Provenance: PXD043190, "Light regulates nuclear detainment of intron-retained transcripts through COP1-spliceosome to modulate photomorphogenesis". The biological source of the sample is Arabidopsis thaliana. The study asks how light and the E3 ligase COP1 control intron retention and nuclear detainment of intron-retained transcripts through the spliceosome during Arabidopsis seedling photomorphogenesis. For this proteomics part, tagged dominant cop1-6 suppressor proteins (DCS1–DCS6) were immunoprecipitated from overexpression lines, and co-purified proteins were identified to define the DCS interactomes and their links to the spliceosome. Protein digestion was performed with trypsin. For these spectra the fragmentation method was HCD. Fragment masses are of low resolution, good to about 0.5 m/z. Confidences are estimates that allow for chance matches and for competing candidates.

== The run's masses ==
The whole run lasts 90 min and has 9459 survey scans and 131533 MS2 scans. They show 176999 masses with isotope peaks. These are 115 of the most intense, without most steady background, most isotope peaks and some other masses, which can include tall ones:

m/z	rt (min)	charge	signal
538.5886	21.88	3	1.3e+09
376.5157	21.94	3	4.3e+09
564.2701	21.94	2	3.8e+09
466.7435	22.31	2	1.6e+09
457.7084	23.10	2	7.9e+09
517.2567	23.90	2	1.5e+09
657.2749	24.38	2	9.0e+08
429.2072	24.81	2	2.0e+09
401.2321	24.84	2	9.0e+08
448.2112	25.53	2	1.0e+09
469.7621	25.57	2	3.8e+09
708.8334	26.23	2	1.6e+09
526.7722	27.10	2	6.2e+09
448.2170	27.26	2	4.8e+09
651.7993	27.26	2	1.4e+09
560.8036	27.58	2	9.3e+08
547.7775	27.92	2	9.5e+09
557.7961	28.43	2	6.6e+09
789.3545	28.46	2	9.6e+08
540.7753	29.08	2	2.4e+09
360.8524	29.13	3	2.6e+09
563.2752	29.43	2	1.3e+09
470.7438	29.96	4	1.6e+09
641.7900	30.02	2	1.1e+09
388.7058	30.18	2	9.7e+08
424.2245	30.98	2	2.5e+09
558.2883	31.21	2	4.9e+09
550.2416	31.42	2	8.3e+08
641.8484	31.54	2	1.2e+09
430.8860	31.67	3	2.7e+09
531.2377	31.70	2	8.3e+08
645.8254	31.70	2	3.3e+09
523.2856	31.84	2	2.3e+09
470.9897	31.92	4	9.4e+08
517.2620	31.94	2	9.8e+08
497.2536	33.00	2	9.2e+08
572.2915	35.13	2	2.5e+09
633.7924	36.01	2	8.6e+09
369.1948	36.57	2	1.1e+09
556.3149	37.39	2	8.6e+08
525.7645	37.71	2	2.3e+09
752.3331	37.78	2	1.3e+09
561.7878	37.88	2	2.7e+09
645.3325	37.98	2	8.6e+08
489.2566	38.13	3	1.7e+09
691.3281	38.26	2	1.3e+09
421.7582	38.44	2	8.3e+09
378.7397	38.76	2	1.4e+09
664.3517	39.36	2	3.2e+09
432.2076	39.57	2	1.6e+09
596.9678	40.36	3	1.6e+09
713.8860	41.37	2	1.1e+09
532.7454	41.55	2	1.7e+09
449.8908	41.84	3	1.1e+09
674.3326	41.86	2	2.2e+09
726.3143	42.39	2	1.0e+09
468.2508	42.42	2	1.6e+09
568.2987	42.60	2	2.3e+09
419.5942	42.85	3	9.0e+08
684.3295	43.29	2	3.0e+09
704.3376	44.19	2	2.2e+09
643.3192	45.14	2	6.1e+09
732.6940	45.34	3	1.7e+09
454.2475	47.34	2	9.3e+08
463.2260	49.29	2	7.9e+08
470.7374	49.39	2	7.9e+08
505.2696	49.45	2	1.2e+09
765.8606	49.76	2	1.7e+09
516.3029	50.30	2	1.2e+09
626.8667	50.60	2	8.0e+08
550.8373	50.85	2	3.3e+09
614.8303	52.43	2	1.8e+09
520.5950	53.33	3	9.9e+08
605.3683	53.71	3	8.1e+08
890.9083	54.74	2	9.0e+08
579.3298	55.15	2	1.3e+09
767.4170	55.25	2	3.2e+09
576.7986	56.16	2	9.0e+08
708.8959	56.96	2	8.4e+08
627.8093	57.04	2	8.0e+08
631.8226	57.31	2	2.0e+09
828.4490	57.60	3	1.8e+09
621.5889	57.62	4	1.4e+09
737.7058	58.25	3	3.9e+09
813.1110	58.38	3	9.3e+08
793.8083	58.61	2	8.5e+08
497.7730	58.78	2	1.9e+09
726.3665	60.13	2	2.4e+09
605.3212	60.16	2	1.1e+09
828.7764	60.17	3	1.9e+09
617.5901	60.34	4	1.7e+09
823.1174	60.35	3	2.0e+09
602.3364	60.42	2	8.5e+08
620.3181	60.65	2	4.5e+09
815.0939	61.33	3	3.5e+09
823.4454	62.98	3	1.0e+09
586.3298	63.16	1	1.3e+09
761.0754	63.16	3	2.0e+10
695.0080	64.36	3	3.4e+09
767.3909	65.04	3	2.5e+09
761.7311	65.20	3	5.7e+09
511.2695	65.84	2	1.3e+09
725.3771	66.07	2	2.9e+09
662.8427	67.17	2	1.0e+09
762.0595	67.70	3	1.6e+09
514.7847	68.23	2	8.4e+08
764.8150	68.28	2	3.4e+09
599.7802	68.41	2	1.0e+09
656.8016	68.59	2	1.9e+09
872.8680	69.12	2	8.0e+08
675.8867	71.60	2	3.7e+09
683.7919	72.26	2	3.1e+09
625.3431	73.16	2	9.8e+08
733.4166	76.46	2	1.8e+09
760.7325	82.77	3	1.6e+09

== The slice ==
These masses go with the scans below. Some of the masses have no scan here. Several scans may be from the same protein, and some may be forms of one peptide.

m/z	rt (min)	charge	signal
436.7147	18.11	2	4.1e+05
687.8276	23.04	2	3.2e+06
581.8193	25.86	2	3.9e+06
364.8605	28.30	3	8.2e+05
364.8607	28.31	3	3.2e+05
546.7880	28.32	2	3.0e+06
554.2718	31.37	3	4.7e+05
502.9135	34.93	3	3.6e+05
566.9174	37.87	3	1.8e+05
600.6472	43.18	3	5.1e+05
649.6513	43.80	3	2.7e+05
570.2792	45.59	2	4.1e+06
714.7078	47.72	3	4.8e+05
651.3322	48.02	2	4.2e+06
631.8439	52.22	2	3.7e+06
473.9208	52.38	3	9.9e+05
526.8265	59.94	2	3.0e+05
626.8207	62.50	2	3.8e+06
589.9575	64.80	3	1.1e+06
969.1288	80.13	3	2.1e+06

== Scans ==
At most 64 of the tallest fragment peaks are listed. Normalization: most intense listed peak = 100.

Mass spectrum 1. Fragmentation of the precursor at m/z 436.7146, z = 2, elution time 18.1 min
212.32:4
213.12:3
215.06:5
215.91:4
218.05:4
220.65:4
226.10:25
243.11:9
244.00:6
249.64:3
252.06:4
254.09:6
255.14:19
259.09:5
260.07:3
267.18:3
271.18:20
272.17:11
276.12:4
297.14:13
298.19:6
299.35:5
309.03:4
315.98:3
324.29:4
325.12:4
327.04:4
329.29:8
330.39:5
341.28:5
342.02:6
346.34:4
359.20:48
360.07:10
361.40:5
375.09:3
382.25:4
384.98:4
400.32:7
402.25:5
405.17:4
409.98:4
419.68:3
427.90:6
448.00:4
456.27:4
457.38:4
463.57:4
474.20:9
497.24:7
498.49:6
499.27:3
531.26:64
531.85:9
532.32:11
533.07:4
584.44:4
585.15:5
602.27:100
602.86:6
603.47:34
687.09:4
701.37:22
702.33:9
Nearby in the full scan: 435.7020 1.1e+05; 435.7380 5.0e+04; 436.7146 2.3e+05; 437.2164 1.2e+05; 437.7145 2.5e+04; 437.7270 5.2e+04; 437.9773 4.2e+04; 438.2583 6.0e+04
Peak identities: y2+ = 272.17; y3+ = 359.20; y4+ = 474.20; y5+ = 531.26; y6+ = 602.27; y7+ = 701.37; b3+ = 271.18; y2-NH3+ = 255.14; b4-NH3+ = 325.12; b5-NH3+ = 382.25; b6-NH3+ = 497.24; a3+ = 243.11; y3+ M+1 = 360.07; y7+ M+1 = 702.33
Putative peptide: GNVAGDSPR (near certain)
From: Importin subunit alpha-2 (IMPA2, F4JL11) (or a close relative)

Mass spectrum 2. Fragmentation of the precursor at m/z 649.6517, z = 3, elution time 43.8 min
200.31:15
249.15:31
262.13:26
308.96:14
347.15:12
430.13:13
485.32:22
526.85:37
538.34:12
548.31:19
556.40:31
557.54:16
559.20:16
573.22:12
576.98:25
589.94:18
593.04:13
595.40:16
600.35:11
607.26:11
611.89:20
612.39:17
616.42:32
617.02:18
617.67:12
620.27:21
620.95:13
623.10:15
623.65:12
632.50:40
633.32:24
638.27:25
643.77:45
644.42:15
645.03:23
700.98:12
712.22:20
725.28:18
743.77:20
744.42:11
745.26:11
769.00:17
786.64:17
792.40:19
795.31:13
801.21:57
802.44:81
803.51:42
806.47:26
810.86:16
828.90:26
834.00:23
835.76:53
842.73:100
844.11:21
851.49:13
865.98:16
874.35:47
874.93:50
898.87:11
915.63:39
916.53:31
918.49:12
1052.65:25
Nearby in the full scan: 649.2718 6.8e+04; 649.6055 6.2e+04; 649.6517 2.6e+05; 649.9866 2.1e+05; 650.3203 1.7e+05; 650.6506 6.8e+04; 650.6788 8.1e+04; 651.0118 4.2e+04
Peak identities: y4+ = 430.13; y6+ = 616.42; y6++ = 308.96; y7+ = 745.26; y8+ = 802.44; y9+ = 915.63; y10+ = 1052.65; y10++ = 526.85; y11++ = 600.35; y15++ = 801.21; y16++ = 874.35; b2+ = 200.31; b3+ = 347.15; b5+ = 548.31; b10++ = 573.22; b16++ = 851.49; b11-H2O++ = 593.04; y8+ M+1 = 803.51
Putative peptide: AQM(+15.99)NSISM(+15.99)HLGESVAIAR (near certain)
From: Vacuolar protein sorting-associated protein 24 homolog 1 (VPS24-1, Q9FFB3)

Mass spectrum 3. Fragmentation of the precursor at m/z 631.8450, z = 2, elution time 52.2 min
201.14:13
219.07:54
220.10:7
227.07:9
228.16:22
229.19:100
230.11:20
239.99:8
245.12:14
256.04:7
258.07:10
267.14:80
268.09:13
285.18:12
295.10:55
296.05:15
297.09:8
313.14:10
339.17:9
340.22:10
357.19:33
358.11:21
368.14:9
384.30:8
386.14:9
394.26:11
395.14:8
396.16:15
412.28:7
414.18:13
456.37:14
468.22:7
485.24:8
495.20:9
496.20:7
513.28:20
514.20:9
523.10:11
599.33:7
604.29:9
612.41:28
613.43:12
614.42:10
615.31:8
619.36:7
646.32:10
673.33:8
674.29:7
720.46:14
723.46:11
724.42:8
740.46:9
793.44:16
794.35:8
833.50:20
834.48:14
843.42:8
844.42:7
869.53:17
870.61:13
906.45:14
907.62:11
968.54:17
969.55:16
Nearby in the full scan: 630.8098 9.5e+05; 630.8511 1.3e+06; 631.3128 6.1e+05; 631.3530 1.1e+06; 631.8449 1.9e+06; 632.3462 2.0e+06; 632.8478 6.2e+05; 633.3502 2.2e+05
Peak identities: y2+ = 229.19; y3+ = 357.19; y4+ = 456.37; y6+ = 612.41; y7+ = 740.46; y8+ = 869.53; y9+ = 968.54; b2+ = 295.10; b3+ = 394.26; b4+ = 523.10; b8+ = 906.45; y3-NH3+ = 340.22; y7-NH3+ = 723.46; a2+ = 267.14; a4+ = 495.20; y6+ M+1 = 613.43
Putative peptide: YMVEQGVVKPL (near certain)
From: Importin subunit alpha-2 (IMPA2, F4JL11)

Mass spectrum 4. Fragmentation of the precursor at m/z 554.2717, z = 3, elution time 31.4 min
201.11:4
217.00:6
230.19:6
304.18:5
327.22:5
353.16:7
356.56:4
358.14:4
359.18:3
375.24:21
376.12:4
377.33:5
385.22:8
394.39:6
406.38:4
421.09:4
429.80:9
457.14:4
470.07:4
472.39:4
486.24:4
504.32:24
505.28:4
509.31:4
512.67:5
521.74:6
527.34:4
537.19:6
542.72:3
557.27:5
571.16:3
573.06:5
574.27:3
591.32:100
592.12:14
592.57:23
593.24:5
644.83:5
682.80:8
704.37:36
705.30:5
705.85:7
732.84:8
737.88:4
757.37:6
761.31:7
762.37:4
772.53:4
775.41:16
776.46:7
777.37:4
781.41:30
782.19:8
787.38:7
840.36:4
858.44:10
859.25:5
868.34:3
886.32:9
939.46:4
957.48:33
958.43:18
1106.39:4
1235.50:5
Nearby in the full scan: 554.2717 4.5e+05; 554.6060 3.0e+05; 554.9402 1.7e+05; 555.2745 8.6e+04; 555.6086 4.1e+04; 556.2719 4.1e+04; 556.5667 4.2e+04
Peak identities: y2+ = 304.18; y3+ = 375.24; y4+ = 504.32; y5+ = 591.32; y6+ = 704.37; y7+ = 775.41; y11+ = 1235.50; y12++ = 682.80; y13++ = 732.84; y14++ = 781.41; b7+ = 757.37; b8+ = 886.32; b9+ = 957.48; y3-NH3+ = 358.14; y4-H2O+ = 486.24; b9-H2O+ = 939.46; a8+ = 858.44; y3+ M+1 = 376.12; y4+ M+1 = 505.28; y5+ M+1 = 592.12; y6+ M+1 = 705.30; y7+ M+1 = 776.46; b9+ M+1 = 958.43
Putative peptide: VPTKEDSEALSEAER (near certain)
From: RNA cytidine acetyltransferase 1 (At1g10490, Q9XIK4)

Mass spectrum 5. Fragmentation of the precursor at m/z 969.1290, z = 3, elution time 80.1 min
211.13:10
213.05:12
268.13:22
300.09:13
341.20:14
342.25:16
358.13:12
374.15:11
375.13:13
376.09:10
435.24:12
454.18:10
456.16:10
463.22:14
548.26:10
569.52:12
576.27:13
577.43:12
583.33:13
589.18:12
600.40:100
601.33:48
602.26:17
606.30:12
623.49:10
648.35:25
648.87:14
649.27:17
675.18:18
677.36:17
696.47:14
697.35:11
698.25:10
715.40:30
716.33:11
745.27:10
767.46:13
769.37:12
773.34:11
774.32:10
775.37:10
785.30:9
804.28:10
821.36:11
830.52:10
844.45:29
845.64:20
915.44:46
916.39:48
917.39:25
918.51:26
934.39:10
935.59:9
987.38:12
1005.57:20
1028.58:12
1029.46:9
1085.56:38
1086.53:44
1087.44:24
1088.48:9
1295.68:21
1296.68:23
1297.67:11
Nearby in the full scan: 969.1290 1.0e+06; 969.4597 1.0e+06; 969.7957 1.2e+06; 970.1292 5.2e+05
Peak identities: y3+ = 374.15; y5+ = 600.40; y6+ = 715.40; y7+ = 844.45; y8+ = 915.44; y9+ = 1028.58; y10+ = 1085.56; y12+ = 1295.68; y12++ = 648.35; y21++ = 1086.53; b3+ = 300.09; b4+ = 463.22; b5+ = 576.27; b6+ = 677.36; b8+ = 821.36; b9+ = 934.39; b10+ = 1005.57; b14++ = 675.18; y5-NH3+ = 583.33; b9-H2O+ = 916.39; a4+ = 435.24; a5+ = 548.26; y5+ M+1 = 601.33; y7+ M+1 = 845.64; b9-H2O+ M+1 = 917.39; y9+ M+1 = 1029.46
Putative peptide: SPDYLTGSLAGDNGFDPLGLAEDPENLK (near certain)
From: Chlorophyll a-b binding protein 4, chloroplastic (LHCA4, P27521)

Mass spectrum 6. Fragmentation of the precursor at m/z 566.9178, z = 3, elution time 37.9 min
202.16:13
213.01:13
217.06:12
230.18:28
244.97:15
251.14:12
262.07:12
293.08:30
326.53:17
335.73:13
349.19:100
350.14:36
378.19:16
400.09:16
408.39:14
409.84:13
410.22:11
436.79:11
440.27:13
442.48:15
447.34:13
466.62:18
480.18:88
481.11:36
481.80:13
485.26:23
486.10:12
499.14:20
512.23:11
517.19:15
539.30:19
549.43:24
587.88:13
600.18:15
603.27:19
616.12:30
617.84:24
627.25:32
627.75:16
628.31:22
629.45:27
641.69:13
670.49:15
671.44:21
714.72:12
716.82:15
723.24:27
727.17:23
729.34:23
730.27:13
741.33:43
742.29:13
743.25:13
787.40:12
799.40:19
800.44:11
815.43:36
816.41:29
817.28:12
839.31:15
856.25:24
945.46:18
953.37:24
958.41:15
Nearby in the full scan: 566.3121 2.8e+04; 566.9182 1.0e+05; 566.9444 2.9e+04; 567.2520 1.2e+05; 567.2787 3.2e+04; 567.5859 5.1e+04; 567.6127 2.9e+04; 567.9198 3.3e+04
Peak identities: y2+ = 262.07; y3+ = 349.19; y4+ = 480.18; y5+ = 627.25; y6+ = 741.33; y7+ = 856.25; b5+ = 616.12; b6+ = 729.34; b8+ = 958.41; b2-NH3+ = 213.01; y4+ M+1 = 481.11; b6+ M+1 = 730.27; y6+ M+1 = 742.29
Putative peptide: NDEKEINDNFMSSR (near certain)
From: Nucleolar protein (At1g63810, Q0WVM5)

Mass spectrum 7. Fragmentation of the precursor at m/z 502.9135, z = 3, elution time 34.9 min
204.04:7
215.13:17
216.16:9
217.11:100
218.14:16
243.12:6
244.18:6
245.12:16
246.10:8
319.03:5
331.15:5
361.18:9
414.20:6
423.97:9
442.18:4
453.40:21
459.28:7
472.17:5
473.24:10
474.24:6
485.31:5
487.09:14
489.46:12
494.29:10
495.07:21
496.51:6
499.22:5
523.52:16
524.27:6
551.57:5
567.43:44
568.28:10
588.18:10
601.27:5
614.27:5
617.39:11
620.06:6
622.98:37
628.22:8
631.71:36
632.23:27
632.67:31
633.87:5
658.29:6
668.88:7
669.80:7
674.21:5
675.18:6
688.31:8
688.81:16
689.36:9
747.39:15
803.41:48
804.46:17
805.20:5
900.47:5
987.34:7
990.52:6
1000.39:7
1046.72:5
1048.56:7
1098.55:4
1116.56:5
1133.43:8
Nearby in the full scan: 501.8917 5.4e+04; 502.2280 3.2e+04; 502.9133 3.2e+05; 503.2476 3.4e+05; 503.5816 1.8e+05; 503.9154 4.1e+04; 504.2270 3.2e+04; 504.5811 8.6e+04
Peak identities: y4+ = 489.46; y5+ = 617.39; y7+ = 803.41; y8++ = 495.07; y9+ = 1046.72; y9++ = 523.52; y10+ = 1133.43; y10++ = 567.43; y11++ = 632.23; y12++ = 688.81; b2+ = 245.12; a2+ = 217.11; y7+ M+1 = 804.46
Putative peptide: MIESGWGEKENVK (near certain)
From: Protein arginine N-methyltransferase 2 (At5g65860, Q2V2U9)

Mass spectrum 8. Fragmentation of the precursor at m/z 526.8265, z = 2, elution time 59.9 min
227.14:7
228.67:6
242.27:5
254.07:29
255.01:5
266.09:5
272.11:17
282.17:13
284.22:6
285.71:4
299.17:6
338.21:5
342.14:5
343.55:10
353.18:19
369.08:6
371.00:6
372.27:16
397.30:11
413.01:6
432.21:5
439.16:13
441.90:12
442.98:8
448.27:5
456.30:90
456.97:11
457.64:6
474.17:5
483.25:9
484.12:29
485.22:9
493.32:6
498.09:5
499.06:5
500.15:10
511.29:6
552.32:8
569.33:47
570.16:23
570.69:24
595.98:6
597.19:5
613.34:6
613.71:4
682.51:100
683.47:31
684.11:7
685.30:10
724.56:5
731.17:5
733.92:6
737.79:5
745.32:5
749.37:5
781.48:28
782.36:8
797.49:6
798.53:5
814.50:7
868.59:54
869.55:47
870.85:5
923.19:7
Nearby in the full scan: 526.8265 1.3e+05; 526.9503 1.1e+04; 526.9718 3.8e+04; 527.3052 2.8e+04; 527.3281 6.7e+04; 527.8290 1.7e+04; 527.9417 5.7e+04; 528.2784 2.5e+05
Peak identities: y4+ = 456.30; y5+ = 569.33; y6+ = 682.51; y7+ = 781.48; y8+ = 868.59; y9++ = 483.25; b3+ = 272.11; b5+ = 484.12; y4-NH3+ = 439.16; y5-NH3+ = 552.32; b3-H2O+ = 254.07; b4-H2O+ = 353.18; b5+ M+1 = 485.22; y5+ M+1 = 570.16; y6+ M+1 = 683.47; y7+ M+1 = 782.36
Putative peptide: SPSVLIPALR (near certain)
From: Importin subunit alpha-2 (IMPA2, F4JL11) (or a close relative)

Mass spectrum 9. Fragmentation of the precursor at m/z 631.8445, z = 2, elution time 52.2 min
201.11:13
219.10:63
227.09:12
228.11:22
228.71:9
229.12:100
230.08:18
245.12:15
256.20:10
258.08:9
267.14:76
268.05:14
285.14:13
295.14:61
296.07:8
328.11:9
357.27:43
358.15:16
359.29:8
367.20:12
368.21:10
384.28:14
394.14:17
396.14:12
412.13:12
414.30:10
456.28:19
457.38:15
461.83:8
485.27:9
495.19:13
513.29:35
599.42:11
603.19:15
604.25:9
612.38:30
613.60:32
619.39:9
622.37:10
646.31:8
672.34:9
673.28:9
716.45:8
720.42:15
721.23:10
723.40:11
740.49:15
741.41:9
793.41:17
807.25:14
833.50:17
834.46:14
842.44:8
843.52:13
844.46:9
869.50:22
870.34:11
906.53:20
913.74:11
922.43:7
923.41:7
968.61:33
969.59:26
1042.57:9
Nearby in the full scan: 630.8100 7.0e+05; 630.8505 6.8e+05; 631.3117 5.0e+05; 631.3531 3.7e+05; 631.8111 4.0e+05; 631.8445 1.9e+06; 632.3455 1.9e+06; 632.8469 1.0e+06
Same precursor as scan 3 and at about the same time. Recurring here: scan 3's b8+, y2+, y3+, y4+, y6+, y7+, y8+ and y9+.
Peak identities: y2+ = 229.12; y3+ = 357.27; y4+ = 456.28; y6+ = 612.38; y7+ = 740.49; y8+ = 869.50; y9+ = 968.61; b2+ = 295.14; b3+ = 394.14; b8+ = 906.53; y7-NH3+ = 723.40; a2+ = 267.14; a4+ = 495.19; y7+ M+1 = 741.41; y8+ M+1 = 870.34; y9+ M+1 = 969.59
Putative peptide: YMVEQGVVKPL (near certain)
From: Importin subunit alpha-2 (IMPA2, F4JL11)

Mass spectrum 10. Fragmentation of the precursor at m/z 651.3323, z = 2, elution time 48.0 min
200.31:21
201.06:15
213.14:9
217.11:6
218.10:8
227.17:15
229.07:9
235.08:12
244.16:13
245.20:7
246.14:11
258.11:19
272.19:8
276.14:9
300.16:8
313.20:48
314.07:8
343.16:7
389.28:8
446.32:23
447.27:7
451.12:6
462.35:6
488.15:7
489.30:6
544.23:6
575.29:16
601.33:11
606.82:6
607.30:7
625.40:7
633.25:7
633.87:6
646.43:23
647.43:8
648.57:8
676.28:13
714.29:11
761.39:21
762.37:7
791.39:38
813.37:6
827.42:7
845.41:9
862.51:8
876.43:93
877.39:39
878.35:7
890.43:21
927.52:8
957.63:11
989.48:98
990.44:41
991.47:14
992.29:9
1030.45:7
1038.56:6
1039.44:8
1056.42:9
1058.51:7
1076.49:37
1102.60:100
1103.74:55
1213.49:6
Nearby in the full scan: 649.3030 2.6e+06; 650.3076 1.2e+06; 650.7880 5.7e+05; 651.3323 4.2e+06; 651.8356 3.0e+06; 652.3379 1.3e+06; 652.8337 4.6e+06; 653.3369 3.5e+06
Peak identities: y2+ = 276.14; y3+ = 389.28; y4+ = 446.32; y5+ = 575.29; y6+ = 646.43; y7+ = 761.39; y8+ = 876.43; y9+ = 989.48; y10+ = 1102.60; b2+ = 200.31; b3+ = 313.20; y2-H2O+ = 258.11; y11-H2O++ = 606.82; y4+ M+1 = 447.27; y6+ M+1 = 647.43; y7+ M+1 = 762.37; y8+ M+1 = 877.39; y9+ M+1 = 990.44; y10+ M+1 = 1103.74
Putative peptide: AQLIDDAEGLEK (near certain)
From: Importin subunit alpha-2 (IMPA2, F4JL11) (or a close relative)

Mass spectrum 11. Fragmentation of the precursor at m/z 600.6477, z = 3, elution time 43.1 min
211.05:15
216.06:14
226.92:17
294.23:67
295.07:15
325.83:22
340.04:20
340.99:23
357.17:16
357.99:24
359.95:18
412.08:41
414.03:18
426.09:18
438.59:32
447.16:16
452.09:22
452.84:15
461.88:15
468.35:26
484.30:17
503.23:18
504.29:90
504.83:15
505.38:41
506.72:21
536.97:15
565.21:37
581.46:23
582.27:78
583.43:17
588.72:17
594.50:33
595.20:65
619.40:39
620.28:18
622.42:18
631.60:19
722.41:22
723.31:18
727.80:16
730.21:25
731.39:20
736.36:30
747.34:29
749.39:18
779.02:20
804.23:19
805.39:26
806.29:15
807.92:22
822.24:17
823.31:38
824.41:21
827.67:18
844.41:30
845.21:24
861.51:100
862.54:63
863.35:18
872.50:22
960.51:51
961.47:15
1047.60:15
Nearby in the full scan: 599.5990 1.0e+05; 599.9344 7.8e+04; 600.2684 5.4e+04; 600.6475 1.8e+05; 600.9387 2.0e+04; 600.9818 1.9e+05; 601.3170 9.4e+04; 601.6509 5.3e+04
Peak identities: y2+ = 294.23; y4+ = 504.29; y5+ = 619.40; y6+ = 747.34; y7+ = 861.51; y8+ = 960.51; y9+ = 1047.60; y13++ = 722.41; y14++ = 779.02; b3+ = 357.17; y7-NH3+ = 844.41; b7-NH3+ = 736.36; a2+ = 216.06; b5-NH3+ or b11-H2O++ = 582.27; b15++ or y15-H2O++ = 827.67; y5+ M+1 = 620.28; y7+ M+1 = 862.54; y8+ M+1 = 961.47
Putative peptide: QDIKNPGSVNQDPIFK (near certain)
From: Chlorophyll a-b binding protein 4, chloroplastic (LHCA4, P27521)

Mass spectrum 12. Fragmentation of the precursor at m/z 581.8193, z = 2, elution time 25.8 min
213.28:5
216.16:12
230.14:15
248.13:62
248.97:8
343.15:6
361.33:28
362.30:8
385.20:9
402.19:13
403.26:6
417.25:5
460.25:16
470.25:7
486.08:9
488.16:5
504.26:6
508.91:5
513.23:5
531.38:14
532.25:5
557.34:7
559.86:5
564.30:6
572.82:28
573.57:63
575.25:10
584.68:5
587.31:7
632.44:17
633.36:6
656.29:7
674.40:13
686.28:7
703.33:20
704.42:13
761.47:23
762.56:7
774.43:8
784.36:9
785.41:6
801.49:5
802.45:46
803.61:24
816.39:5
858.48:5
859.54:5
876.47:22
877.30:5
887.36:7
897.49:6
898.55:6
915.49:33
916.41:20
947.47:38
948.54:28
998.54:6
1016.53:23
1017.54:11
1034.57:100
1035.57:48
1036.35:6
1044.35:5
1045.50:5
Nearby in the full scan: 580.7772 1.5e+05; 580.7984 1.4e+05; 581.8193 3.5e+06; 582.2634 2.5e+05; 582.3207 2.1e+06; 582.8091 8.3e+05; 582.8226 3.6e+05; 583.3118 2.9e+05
Peak identities: y2+ = 248.13; y3+ = 361.33; y4+ = 460.25; y5+ = 531.38; y6+ = 632.44; y7+ = 761.47; y8+ = 876.47; y9+ = 947.47; y10+ = 1034.57; b2+ = 216.16; b4+ = 402.19; b7+ = 703.33; b8+ = 802.45; b9+ = 915.49; b10+ = 1016.53; y2-H2O+ = 230.14; y8-H2O+ = 858.48; b4-NH3+ = 385.20; b5-H2O+ = 513.23; b7-NH3+ = 686.28; b8-H2O+ = 784.36; b9-H2O+ = 897.49; b9-NH3+ = 898.55; b10-H2O+ = 998.54; a8+ = 774.43; precursor-H2O++ = 572.82; y3+ M+1 = 362.30; y5+ M+1 = 532.25; y6+ M+1 = 633.36; y7+ M+1 = 762.56; b8+ M+1 = 803.61; y8+ M+1 = 877.30; b9+ M+1 = 916.41; y9+ M+1 = 948.54; y10+ M+1 = 1035.57
Putative peptide: KSADETAVLTK (near certain)
From: Phosphatidylinositol 3,4,5-trisphosphate 3-phosphatase and protein-tyrosine-phosphatase PTEN2A (PTEN2A, Q9LT75)

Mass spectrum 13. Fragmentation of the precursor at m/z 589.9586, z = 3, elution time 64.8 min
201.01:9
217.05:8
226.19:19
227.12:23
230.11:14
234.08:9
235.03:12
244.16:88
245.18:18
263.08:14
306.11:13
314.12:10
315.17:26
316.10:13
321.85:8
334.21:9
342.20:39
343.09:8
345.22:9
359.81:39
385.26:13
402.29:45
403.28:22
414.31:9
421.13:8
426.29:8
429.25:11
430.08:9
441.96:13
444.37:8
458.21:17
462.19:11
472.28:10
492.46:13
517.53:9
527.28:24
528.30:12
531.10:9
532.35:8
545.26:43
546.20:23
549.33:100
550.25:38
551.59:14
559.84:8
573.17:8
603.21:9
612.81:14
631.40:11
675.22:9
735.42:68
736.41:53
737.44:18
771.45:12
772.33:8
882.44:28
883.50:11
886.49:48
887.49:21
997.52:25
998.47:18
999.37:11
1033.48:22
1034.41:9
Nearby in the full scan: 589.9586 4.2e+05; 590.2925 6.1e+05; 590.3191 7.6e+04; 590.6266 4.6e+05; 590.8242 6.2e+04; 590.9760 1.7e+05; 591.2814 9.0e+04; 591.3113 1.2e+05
Peak identities: y2+ = 244.16; y3+ = 315.17; y4+ = 402.29; y5+ = 549.33; y6+ = 735.42; y7+ = 882.44; y7++ = 441.96; y8+ = 997.52; b2+ = 230.11; b3+ = 345.22; b4+ = 458.21; b5+ = 545.26; b6++ = 321.85; b7+ = 771.45; b8+ = 886.49; b9+ = 1033.48; b9++ = 517.53; y2-H2O+ = 226.19; y2-NH3+ = 227.12; b5-H2O+ = 527.28; y5+ M+1 = 550.25; y7+ M+1 = 883.50; b8+ M+1 = 887.49; y8+ M+1 = 998.47; b9+ M+1 = 1034.41
Putative peptide: TKDLSPEDFWFSAPK (near certain)
From: Phosphatidylinositol 3,4,5-trisphosphate 3-phosphatase and protein-tyrosine-phosphatase PTEN2A (PTEN2A, Q9LT75)

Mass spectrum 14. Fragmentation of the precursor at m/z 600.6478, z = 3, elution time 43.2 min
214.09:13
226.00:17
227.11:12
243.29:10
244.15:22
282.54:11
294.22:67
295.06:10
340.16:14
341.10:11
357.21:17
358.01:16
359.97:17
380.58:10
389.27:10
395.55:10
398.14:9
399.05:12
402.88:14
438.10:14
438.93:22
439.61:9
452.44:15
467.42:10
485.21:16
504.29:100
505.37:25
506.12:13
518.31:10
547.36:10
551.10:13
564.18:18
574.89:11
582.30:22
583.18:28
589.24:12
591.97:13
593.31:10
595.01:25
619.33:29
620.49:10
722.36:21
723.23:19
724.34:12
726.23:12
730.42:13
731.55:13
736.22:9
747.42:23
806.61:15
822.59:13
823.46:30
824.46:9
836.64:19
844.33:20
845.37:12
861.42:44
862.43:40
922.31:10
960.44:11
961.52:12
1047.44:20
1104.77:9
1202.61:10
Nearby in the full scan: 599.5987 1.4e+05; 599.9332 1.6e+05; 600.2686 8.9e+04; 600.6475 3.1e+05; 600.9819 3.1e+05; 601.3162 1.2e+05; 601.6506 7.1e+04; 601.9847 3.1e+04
The same precursor as scan 11 and at about the same time. Recurring here: scan 11's y2+, y4+, y5+, y6+, y7+, y8+, y9+ and y13++.
Peak identities: y2+ = 294.22; y4+ = 504.29; y5+ = 619.33; y6+ = 747.42; y7+ = 861.42; y8+ = 960.44; y9+ = 1047.44; y13++ = 722.36; y15++ = 836.64; b2+ = 244.15; b3+ = 357.21; b4+ = 485.21; b4++ = 243.29; y3-H2O+ = 389.27; b3-NH3+ = 340.16; b10-H2O++ = 518.31; b5-NH3+ or b11-H2O++ = 582.30; y4+ M+1 = 505.37; y5+ M+1 = 620.49
Putative peptide: QDIKNPGSVNQDPIFK (near certain)
From: Chlorophyll a-b binding protein 4, chloroplastic (LHCA4, P27521)

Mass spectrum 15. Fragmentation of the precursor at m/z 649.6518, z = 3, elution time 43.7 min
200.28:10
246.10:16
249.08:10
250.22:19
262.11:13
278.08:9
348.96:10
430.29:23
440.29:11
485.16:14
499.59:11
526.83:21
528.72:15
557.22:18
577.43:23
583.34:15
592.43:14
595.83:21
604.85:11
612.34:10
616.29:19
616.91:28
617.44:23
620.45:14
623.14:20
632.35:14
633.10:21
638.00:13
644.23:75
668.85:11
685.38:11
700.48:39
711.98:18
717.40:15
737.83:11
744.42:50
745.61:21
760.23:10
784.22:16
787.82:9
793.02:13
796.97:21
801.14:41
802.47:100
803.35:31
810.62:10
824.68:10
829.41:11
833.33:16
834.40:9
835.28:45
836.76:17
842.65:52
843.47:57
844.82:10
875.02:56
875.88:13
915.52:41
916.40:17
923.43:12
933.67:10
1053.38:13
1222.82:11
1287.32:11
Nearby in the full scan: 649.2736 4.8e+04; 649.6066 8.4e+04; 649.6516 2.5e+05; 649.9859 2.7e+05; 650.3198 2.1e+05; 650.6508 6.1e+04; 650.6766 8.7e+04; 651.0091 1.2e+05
The same precursor as scan 2 and at about the same time. Recurring here: that scan's y4+, y6+, y8+, y9+, y10++ and y15++.
Peak identities: y2+ = 246.10; y4+ = 430.29; y6+ = 616.29; y8+ = 802.47; y9+ = 915.52; y10++ = 526.83; y13++ = 700.48; y15++ = 801.14; b16-H2O++ = 842.65; y8+ M+1 = 803.35; y9+ M+1 = 916.40
Putative peptide: AQM(+15.99)NSISM(+15.99)HLGESVAIAR (near certain)
From: Vacuolar protein sorting-associated protein 24 homolog 1 (VPS24-1, Q9FFB3)

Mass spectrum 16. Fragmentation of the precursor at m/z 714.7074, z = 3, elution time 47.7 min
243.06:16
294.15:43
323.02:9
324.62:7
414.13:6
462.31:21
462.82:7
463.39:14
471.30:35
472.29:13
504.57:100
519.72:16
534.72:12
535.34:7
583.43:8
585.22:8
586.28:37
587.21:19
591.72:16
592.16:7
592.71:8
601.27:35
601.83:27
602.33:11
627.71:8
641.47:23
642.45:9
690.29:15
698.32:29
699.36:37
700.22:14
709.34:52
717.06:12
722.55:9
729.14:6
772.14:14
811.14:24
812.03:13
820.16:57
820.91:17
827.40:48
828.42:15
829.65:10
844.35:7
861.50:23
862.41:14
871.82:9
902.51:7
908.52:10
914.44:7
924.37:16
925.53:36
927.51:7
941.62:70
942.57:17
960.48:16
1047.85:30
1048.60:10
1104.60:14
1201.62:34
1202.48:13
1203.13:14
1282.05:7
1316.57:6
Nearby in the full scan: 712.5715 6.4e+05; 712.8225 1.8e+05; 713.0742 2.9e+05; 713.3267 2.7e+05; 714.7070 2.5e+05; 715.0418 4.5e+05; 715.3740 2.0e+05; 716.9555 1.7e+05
Relative to scan 14, the neutral mass is about 342.18 Da heavier. Shared peaks include scan 14's y2+, y7+, y8+ and y13++. Moved by the same mass, divided by the ion's charge: that scan's b2+ to 586.28 (b4+ here), b3+ to 699.36 (b5+ here), b4+ to 827.40 (b6+ here), b4++ to 414.13 (b6++ here).
Peak identities: y2+ = 294.15; y7+ = 861.50; y8+ = 960.48; y10+ = 1104.60; y11+ = 1201.62; y11++ = 601.27; y13++ = 722.55; b3+ = 471.30; b4+ = 586.28; b5+ = 699.36; b6+ = 827.40; b6++ = 414.13; b7+ = 941.62; b10++ = 591.72; b11++ = 641.47; b12++ = 698.32; b14++ = 820.16; y7-NH3+ = 844.35; b14-H2O++ = 811.14; b8++ or y14+++ = 519.72; b3+ M+1 = 472.29; b4+ M+1 = 587.21; b5+ M+1 = 700.22; b6+ M+1 = 828.42; y7+ M+1 = 862.41; y11+ M+1 = 1202.48
Putative peptide: RWQDIKNPGSVNQDPIFK (near certain)
From: Chlorophyll a-b binding protein 4, chloroplastic (LHCA4, P27521)

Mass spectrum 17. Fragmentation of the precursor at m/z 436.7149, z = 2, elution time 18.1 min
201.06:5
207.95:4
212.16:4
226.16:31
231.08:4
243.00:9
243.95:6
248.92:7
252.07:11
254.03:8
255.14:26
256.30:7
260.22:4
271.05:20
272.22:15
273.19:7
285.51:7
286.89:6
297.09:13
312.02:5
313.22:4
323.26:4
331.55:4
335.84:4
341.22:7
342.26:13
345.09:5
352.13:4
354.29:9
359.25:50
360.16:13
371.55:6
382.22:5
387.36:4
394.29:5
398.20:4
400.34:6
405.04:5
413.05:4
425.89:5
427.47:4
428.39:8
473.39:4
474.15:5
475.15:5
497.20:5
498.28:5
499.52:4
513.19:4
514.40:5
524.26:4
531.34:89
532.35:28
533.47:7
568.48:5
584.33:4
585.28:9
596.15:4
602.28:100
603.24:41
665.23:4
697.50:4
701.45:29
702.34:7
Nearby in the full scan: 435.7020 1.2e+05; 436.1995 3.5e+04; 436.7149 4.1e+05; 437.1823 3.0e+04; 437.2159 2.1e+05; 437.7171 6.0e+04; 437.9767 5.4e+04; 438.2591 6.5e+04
Same precursor as scan 1 and at about the same time. Recurring here: that scan's b3+, y2+, y3+, y5+, y6+ and y7+.
Peak identities: y2+ = 272.22; y3+ = 359.25; y5+ = 531.34; y6+ = 602.28; y7+ = 701.45; b3+ = 271.05; b4+ = 342.26; y2-NH3+ = 255.14; y3-H2O+ = 341.22; y6-NH3+ = 585.28; b5-NH3+ = 382.22; b6-NH3+ = 497.20; y3+ M+1 = 360.16; y5+ M+1 = 532.35; y6+ M+1 = 603.24; y7+ M+1 = 702.34
Putative peptide: GNVAGDSPR (near certain)
From: Importin subunit alpha-2 (IMPA2, F4JL11) (or a close relative)

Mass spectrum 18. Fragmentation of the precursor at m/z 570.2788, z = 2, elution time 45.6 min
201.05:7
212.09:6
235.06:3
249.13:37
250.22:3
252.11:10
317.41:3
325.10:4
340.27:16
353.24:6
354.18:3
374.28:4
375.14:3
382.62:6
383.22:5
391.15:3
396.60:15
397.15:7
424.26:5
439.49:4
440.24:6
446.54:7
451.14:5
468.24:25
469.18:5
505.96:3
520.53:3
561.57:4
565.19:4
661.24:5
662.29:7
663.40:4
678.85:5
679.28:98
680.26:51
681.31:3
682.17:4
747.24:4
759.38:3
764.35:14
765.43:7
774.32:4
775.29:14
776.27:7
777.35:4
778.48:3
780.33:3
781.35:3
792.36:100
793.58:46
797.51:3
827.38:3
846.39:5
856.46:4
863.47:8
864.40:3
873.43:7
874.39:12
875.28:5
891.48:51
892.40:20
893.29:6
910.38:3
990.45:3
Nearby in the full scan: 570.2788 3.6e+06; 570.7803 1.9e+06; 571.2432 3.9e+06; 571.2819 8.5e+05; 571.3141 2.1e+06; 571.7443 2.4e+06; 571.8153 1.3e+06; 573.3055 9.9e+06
Peak identities: y2+ = 249.13; b2+ = 252.11; b3+ = 353.24; b4+ = 468.24; b5+ = 565.19; b6+ = 679.28; b6++ = 340.27; b7+ = 792.36; b7++ = 396.60; b8+ = 891.48; b9+ = 990.45; b2-NH3+ = 235.06; b4-NH3+ = 451.14; b6-H2O+ = 661.24; b6-NH3+ = 662.29; b7-H2O+ = 774.32; b7-NH3+ = 775.29; b8-H2O+ = 873.43; b8-NH3+ = 874.39; a3+ = 325.10; a4+ = 440.24; a7+ = 764.35; a8+ = 863.47; b4+ M+1 = 469.18; b6+ M+1 = 680.26; b7-NH3+ M+1 = 776.27; b8-NH3+ M+1 = 875.28; b8+ M+1 = 892.40
Putative peptide: NHTDPNIVVM (near certain)
From: Ras-related protein RABA1b (RABA1B, Q39222) (or a close relative)

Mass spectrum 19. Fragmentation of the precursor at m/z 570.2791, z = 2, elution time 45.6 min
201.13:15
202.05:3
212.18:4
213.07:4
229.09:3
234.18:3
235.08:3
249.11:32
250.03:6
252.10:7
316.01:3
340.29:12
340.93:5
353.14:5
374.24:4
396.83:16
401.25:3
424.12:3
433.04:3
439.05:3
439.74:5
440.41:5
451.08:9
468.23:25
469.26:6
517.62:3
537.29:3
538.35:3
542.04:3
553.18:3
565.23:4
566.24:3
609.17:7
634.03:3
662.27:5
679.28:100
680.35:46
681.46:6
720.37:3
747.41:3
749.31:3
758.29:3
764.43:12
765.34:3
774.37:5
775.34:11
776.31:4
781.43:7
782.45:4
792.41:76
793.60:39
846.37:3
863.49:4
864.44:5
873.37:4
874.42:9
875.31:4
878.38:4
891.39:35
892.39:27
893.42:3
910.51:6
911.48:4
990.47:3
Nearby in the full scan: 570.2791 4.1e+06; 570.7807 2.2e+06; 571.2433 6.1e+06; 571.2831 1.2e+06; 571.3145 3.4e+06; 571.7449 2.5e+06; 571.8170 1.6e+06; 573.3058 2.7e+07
Same precursor as scan 18 and at about the same time. Recurring here: scan 18's b5+, b6+, b6++, b7+, b7++, b8+, b9+ and y2+.
Peak identities: y2+ = 249.11; b2+ = 252.10; b3+ = 353.14; b4+ = 468.23; b5+ = 565.23; b6+ = 679.28; b6++ = 340.29; b7+ = 792.41; b7++ = 396.83; b8+ = 891.39; b9+ = 990.47; b2-H2O+ = 234.18; b4-NH3+ = 451.08; b6-NH3+ = 662.27; b7-H2O+ = 774.37; b7-NH3+ = 775.34; b8-H2O+ = 873.37; b8-NH3+ = 874.42; a7+ = 764.43; b4+ M+1 = 469.26; b6+ M+1 = 680.35; b7-NH3+ M+1 = 776.31; b7+ M+1 = 793.60; b8-NH3+ M+1 = 875.31
Putative peptide: NHTDPNIVVM (near certain)
From: Ras-related protein RABA1b (RABA1B, Q39222) (or a close relative)

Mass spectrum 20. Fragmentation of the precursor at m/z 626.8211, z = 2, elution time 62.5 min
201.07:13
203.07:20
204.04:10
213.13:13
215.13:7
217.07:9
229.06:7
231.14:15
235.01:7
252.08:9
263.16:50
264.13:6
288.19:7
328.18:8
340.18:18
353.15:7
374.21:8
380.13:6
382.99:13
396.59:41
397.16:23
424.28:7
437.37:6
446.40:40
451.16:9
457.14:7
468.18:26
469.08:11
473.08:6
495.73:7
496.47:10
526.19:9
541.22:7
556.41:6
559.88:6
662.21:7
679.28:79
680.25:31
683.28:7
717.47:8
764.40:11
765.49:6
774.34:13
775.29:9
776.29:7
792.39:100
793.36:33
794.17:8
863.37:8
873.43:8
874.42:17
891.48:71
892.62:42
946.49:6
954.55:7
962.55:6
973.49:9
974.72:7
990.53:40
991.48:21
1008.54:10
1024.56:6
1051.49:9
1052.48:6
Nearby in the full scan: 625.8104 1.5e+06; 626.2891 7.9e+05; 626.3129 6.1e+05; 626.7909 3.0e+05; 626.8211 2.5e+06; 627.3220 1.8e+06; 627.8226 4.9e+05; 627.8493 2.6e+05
Relative to scan 19, this peptide measures about 113.08 Da heavier. Recurring here: that scan's b2+, b3+, b4+, b6+, b6++, b7+, b8+ and b9+.
Peak identities: y2+ = 263.16; b2+ = 252.08; b3+ = 353.15; b4+ = 468.18; b6+ = 679.28; b6++ = 340.18; b7+ = 792.39; b8+ = 891.48; b8++ = 446.40; b9+ = 990.53; y5-H2O+ = 556.41; b2-NH3+ = 235.01; b4-NH3+ = 451.16; b6-NH3+ = 662.21; b7-H2O+ = 774.34; b8-H2O+ = 873.43; b8-NH3+ = 874.42; b9-NH3+ = 973.49; a7+ = 764.40; a9+ = 962.55; b4+ M+1 = 469.08; b6+ M+1 = 680.25; b7+ M+1 = 793.36; b8+ M+1 = 892.62; b9+ M+1 = 991.48
Putative peptide: NHTDPNIVVML (near certain)
From: Ras-related protein RABA1b (RABA1B, Q39222) (or a close relative)

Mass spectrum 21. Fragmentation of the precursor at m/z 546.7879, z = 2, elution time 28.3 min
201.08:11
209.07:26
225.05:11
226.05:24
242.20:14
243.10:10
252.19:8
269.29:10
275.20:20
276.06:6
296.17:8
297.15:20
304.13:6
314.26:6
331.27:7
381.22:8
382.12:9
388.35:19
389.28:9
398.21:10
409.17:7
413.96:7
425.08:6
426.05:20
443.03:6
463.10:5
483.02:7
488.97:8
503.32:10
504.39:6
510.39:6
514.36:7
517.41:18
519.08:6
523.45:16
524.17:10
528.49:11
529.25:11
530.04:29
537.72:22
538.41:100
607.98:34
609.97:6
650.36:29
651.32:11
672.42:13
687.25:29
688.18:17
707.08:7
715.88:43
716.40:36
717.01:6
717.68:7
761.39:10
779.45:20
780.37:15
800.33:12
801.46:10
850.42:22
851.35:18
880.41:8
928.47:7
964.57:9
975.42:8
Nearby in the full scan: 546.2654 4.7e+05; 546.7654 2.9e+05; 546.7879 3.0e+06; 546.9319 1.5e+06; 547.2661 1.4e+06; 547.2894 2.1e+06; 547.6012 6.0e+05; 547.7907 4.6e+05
Peak identities: y2+ = 275.20; y3+ = 388.35; y4+ = 503.32; y4++ = 252.19; y5+ = 650.36; y6+ = 779.45; y7+ = 850.42; y8+ = 964.57; b2+ = 243.10; b3+ = 314.26; y6-H2O+ = 761.39; b2-H2O+ = 225.05; b2-NH3+ = 226.05; b3-H2O+ = 296.17; b3-NH3+ = 297.15; b4-H2O+ = 425.08; b6-H2O+ = 687.25; b7-H2O+ = 800.33; b8-H2O+ = 928.47; precursor-H2O++ = 537.72; y5+ M+1 = 651.32; b6-H2O+ M+1 = 688.18
Putative peptide: QNAEFDIKK (near certain)
From: Importin subunit alpha-2 (IMPA2, F4JL11) (or a close relative)

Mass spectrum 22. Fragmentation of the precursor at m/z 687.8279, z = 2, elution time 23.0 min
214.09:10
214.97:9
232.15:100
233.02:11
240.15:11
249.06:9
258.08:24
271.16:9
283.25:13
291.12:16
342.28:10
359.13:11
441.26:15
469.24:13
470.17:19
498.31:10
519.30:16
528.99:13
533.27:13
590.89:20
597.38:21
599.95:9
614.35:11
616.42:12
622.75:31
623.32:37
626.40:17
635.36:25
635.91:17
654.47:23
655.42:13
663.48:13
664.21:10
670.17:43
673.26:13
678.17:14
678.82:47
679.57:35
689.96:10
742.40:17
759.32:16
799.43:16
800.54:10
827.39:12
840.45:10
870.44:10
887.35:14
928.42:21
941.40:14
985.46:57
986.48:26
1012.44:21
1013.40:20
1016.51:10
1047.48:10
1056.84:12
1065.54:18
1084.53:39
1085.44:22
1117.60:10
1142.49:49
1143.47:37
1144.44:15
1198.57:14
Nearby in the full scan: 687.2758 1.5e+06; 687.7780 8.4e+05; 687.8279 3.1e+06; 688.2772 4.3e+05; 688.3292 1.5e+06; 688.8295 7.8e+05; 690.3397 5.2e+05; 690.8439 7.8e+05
Peak identities: y3+ = 291.12; y9+ = 759.32; y10+ = 887.35; y11+ = 1016.51; y12+ = 1117.60; b3+ = 258.08; b4+ = 359.13; b6+ = 616.42; b10+ = 928.42; b11+ = 985.46; b12+ = 1084.53; b13+ = 1198.57; y10-NH3+ = 870.44; b3-H2O+ = 240.15; b5-H2O+ = 470.17; b9-NH3+ = 840.45; precursor-H2O++ = 678.82; b11+ M+1 = 986.48; b12+ M+1 = 1085.44
Putative peptide: GEATEKPSGAGVNAS (near certain)
From: Phosphatidylinositol 3,4,5-trisphosphate 3-phosphatase and protein-tyrosine-phosphatase PTEN2A (PTEN2A, Q9LT75)

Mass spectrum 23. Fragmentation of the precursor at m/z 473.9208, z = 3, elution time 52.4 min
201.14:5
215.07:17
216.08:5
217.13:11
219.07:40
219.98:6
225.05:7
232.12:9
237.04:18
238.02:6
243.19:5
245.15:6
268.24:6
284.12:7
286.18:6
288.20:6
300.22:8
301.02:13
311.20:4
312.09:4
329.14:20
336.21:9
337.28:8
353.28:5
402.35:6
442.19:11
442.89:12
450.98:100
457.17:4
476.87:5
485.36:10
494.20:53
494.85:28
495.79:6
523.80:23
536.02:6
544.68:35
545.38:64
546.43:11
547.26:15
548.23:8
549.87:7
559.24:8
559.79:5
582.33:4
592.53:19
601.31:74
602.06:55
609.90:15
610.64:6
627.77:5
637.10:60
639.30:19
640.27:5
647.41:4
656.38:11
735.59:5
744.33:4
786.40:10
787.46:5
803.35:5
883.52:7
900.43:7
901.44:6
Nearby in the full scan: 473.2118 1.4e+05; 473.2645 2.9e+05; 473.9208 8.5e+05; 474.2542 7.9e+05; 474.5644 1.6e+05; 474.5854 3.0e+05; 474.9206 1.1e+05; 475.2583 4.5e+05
Peak identities: y2+ = 232.12; y3+ = 329.14; y4+ = 485.36; y7+ = 656.38; y9+ = 900.43; y9++ = 450.98; y9+++ = 301.02; y10++ = 494.20; y11++ = 544.68; y12++ = 601.31; y13++ = 637.10; b2+ = 219.07; b4++ = 217.13; y2-NH3+ = 215.07; y3-H2O+ = 311.20; y6-NH3+ = 582.33; y7-NH3+ = 639.30; y8-NH3+ = 786.40; y12-H2O++ = 592.53; b2-H2O+ = 201.14; y7-NH3+ M+1 = 640.27; y8-NH3+ M+1 = 787.46
Putative peptide: FALTSPFGGGRPGR (near certain)
From: Small ribosomal subunit protein uS4z (RPS9B, Q9LXG1)

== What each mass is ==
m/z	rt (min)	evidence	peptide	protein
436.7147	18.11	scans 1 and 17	GNVAGDSPR	IMPA2 (or a close relative)
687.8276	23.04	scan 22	GEATEKPSGAGVNAS	PTEN2A
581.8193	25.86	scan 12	KSADETAVLTK	PTEN2A
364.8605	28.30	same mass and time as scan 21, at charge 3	QNAEFDIKK	IMPA2 (or a close relative)
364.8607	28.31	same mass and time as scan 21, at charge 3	QNAEFDIKK	IMPA2 (or a close relative)
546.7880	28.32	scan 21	QNAEFDIKK	IMPA2 (or a close relative)
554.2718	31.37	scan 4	VPTKEDSEALSEAER	At1g10490
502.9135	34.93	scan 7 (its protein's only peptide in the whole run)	MIESGWGEKENVK	Protein arginine N-methyltransferase 2 (Q2V2U9) (rests on one peptide)
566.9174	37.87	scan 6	NDEKEINDNFMSSR	Nucleolar protein (Q0WVM5)
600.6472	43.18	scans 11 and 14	QDIKNPGSVNQDPIFK	LHCA4
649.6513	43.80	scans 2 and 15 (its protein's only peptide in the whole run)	AQM(+15.99)NSISM(+15.99)HLGESVAIAR	VPS24-1 (rests on one peptide)
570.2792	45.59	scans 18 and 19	NHTDPNIVVM	RABA1B (or a close relative)
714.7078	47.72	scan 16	RWQDIKNPGSVNQDPIFK	LHCA4
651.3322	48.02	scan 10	AQLIDDAEGLEK	IMPA2 (or a close relative)
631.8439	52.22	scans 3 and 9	YMVEQGVVKPL	IMPA2
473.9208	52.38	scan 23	FALTSPFGGGRPGR	RPS9B
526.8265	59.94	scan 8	SPSVLIPALR	IMPA2 (or a close relative)
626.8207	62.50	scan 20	NHTDPNIVVML	RABA1B (or a close relative)
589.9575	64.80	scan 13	TKDLSPEDFWFSAPK	PTEN2A
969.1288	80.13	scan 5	SPDYLTGSLAGDNGFDPLGLAEDPENLK	LHCA4

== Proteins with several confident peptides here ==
- Scans 1, 3, 8, 9, 10, 17 and 21: 5 peptides of Importin subunit alpha-2 (IMPA2, F4JL11). These scans cover residues 188-196, 302-311, 384-392, 412-422 and 464-475 of its 535 residues. 4 of the peptides could also come from a close relative.
- Scans 5, 11, 14 and 16: 3 peptides of Chlorophyll a-b binding protein 4, chloroplastic (LHCA4, P27521). These scans cover residues 63-90 and 157-174 of its 251 residues.
- Scans 12, 13 and 22: 3 peptides of Phosphatidylinositol 3,4,5-trisphosphate 3-phosphatase and protein-tyrosine-phosphatase PTEN2A (PTEN2A, Q9LT75). These scans cover residues 370-384, 534-544 and 569-583 of its 611 residues.
- Scans 18, 19 and 20: 2 peptides of Ras-related protein RABA1b (RABA1B, Q39222). These scans cover residues 113-123 of its 216 residues. Each could also come from a close relative.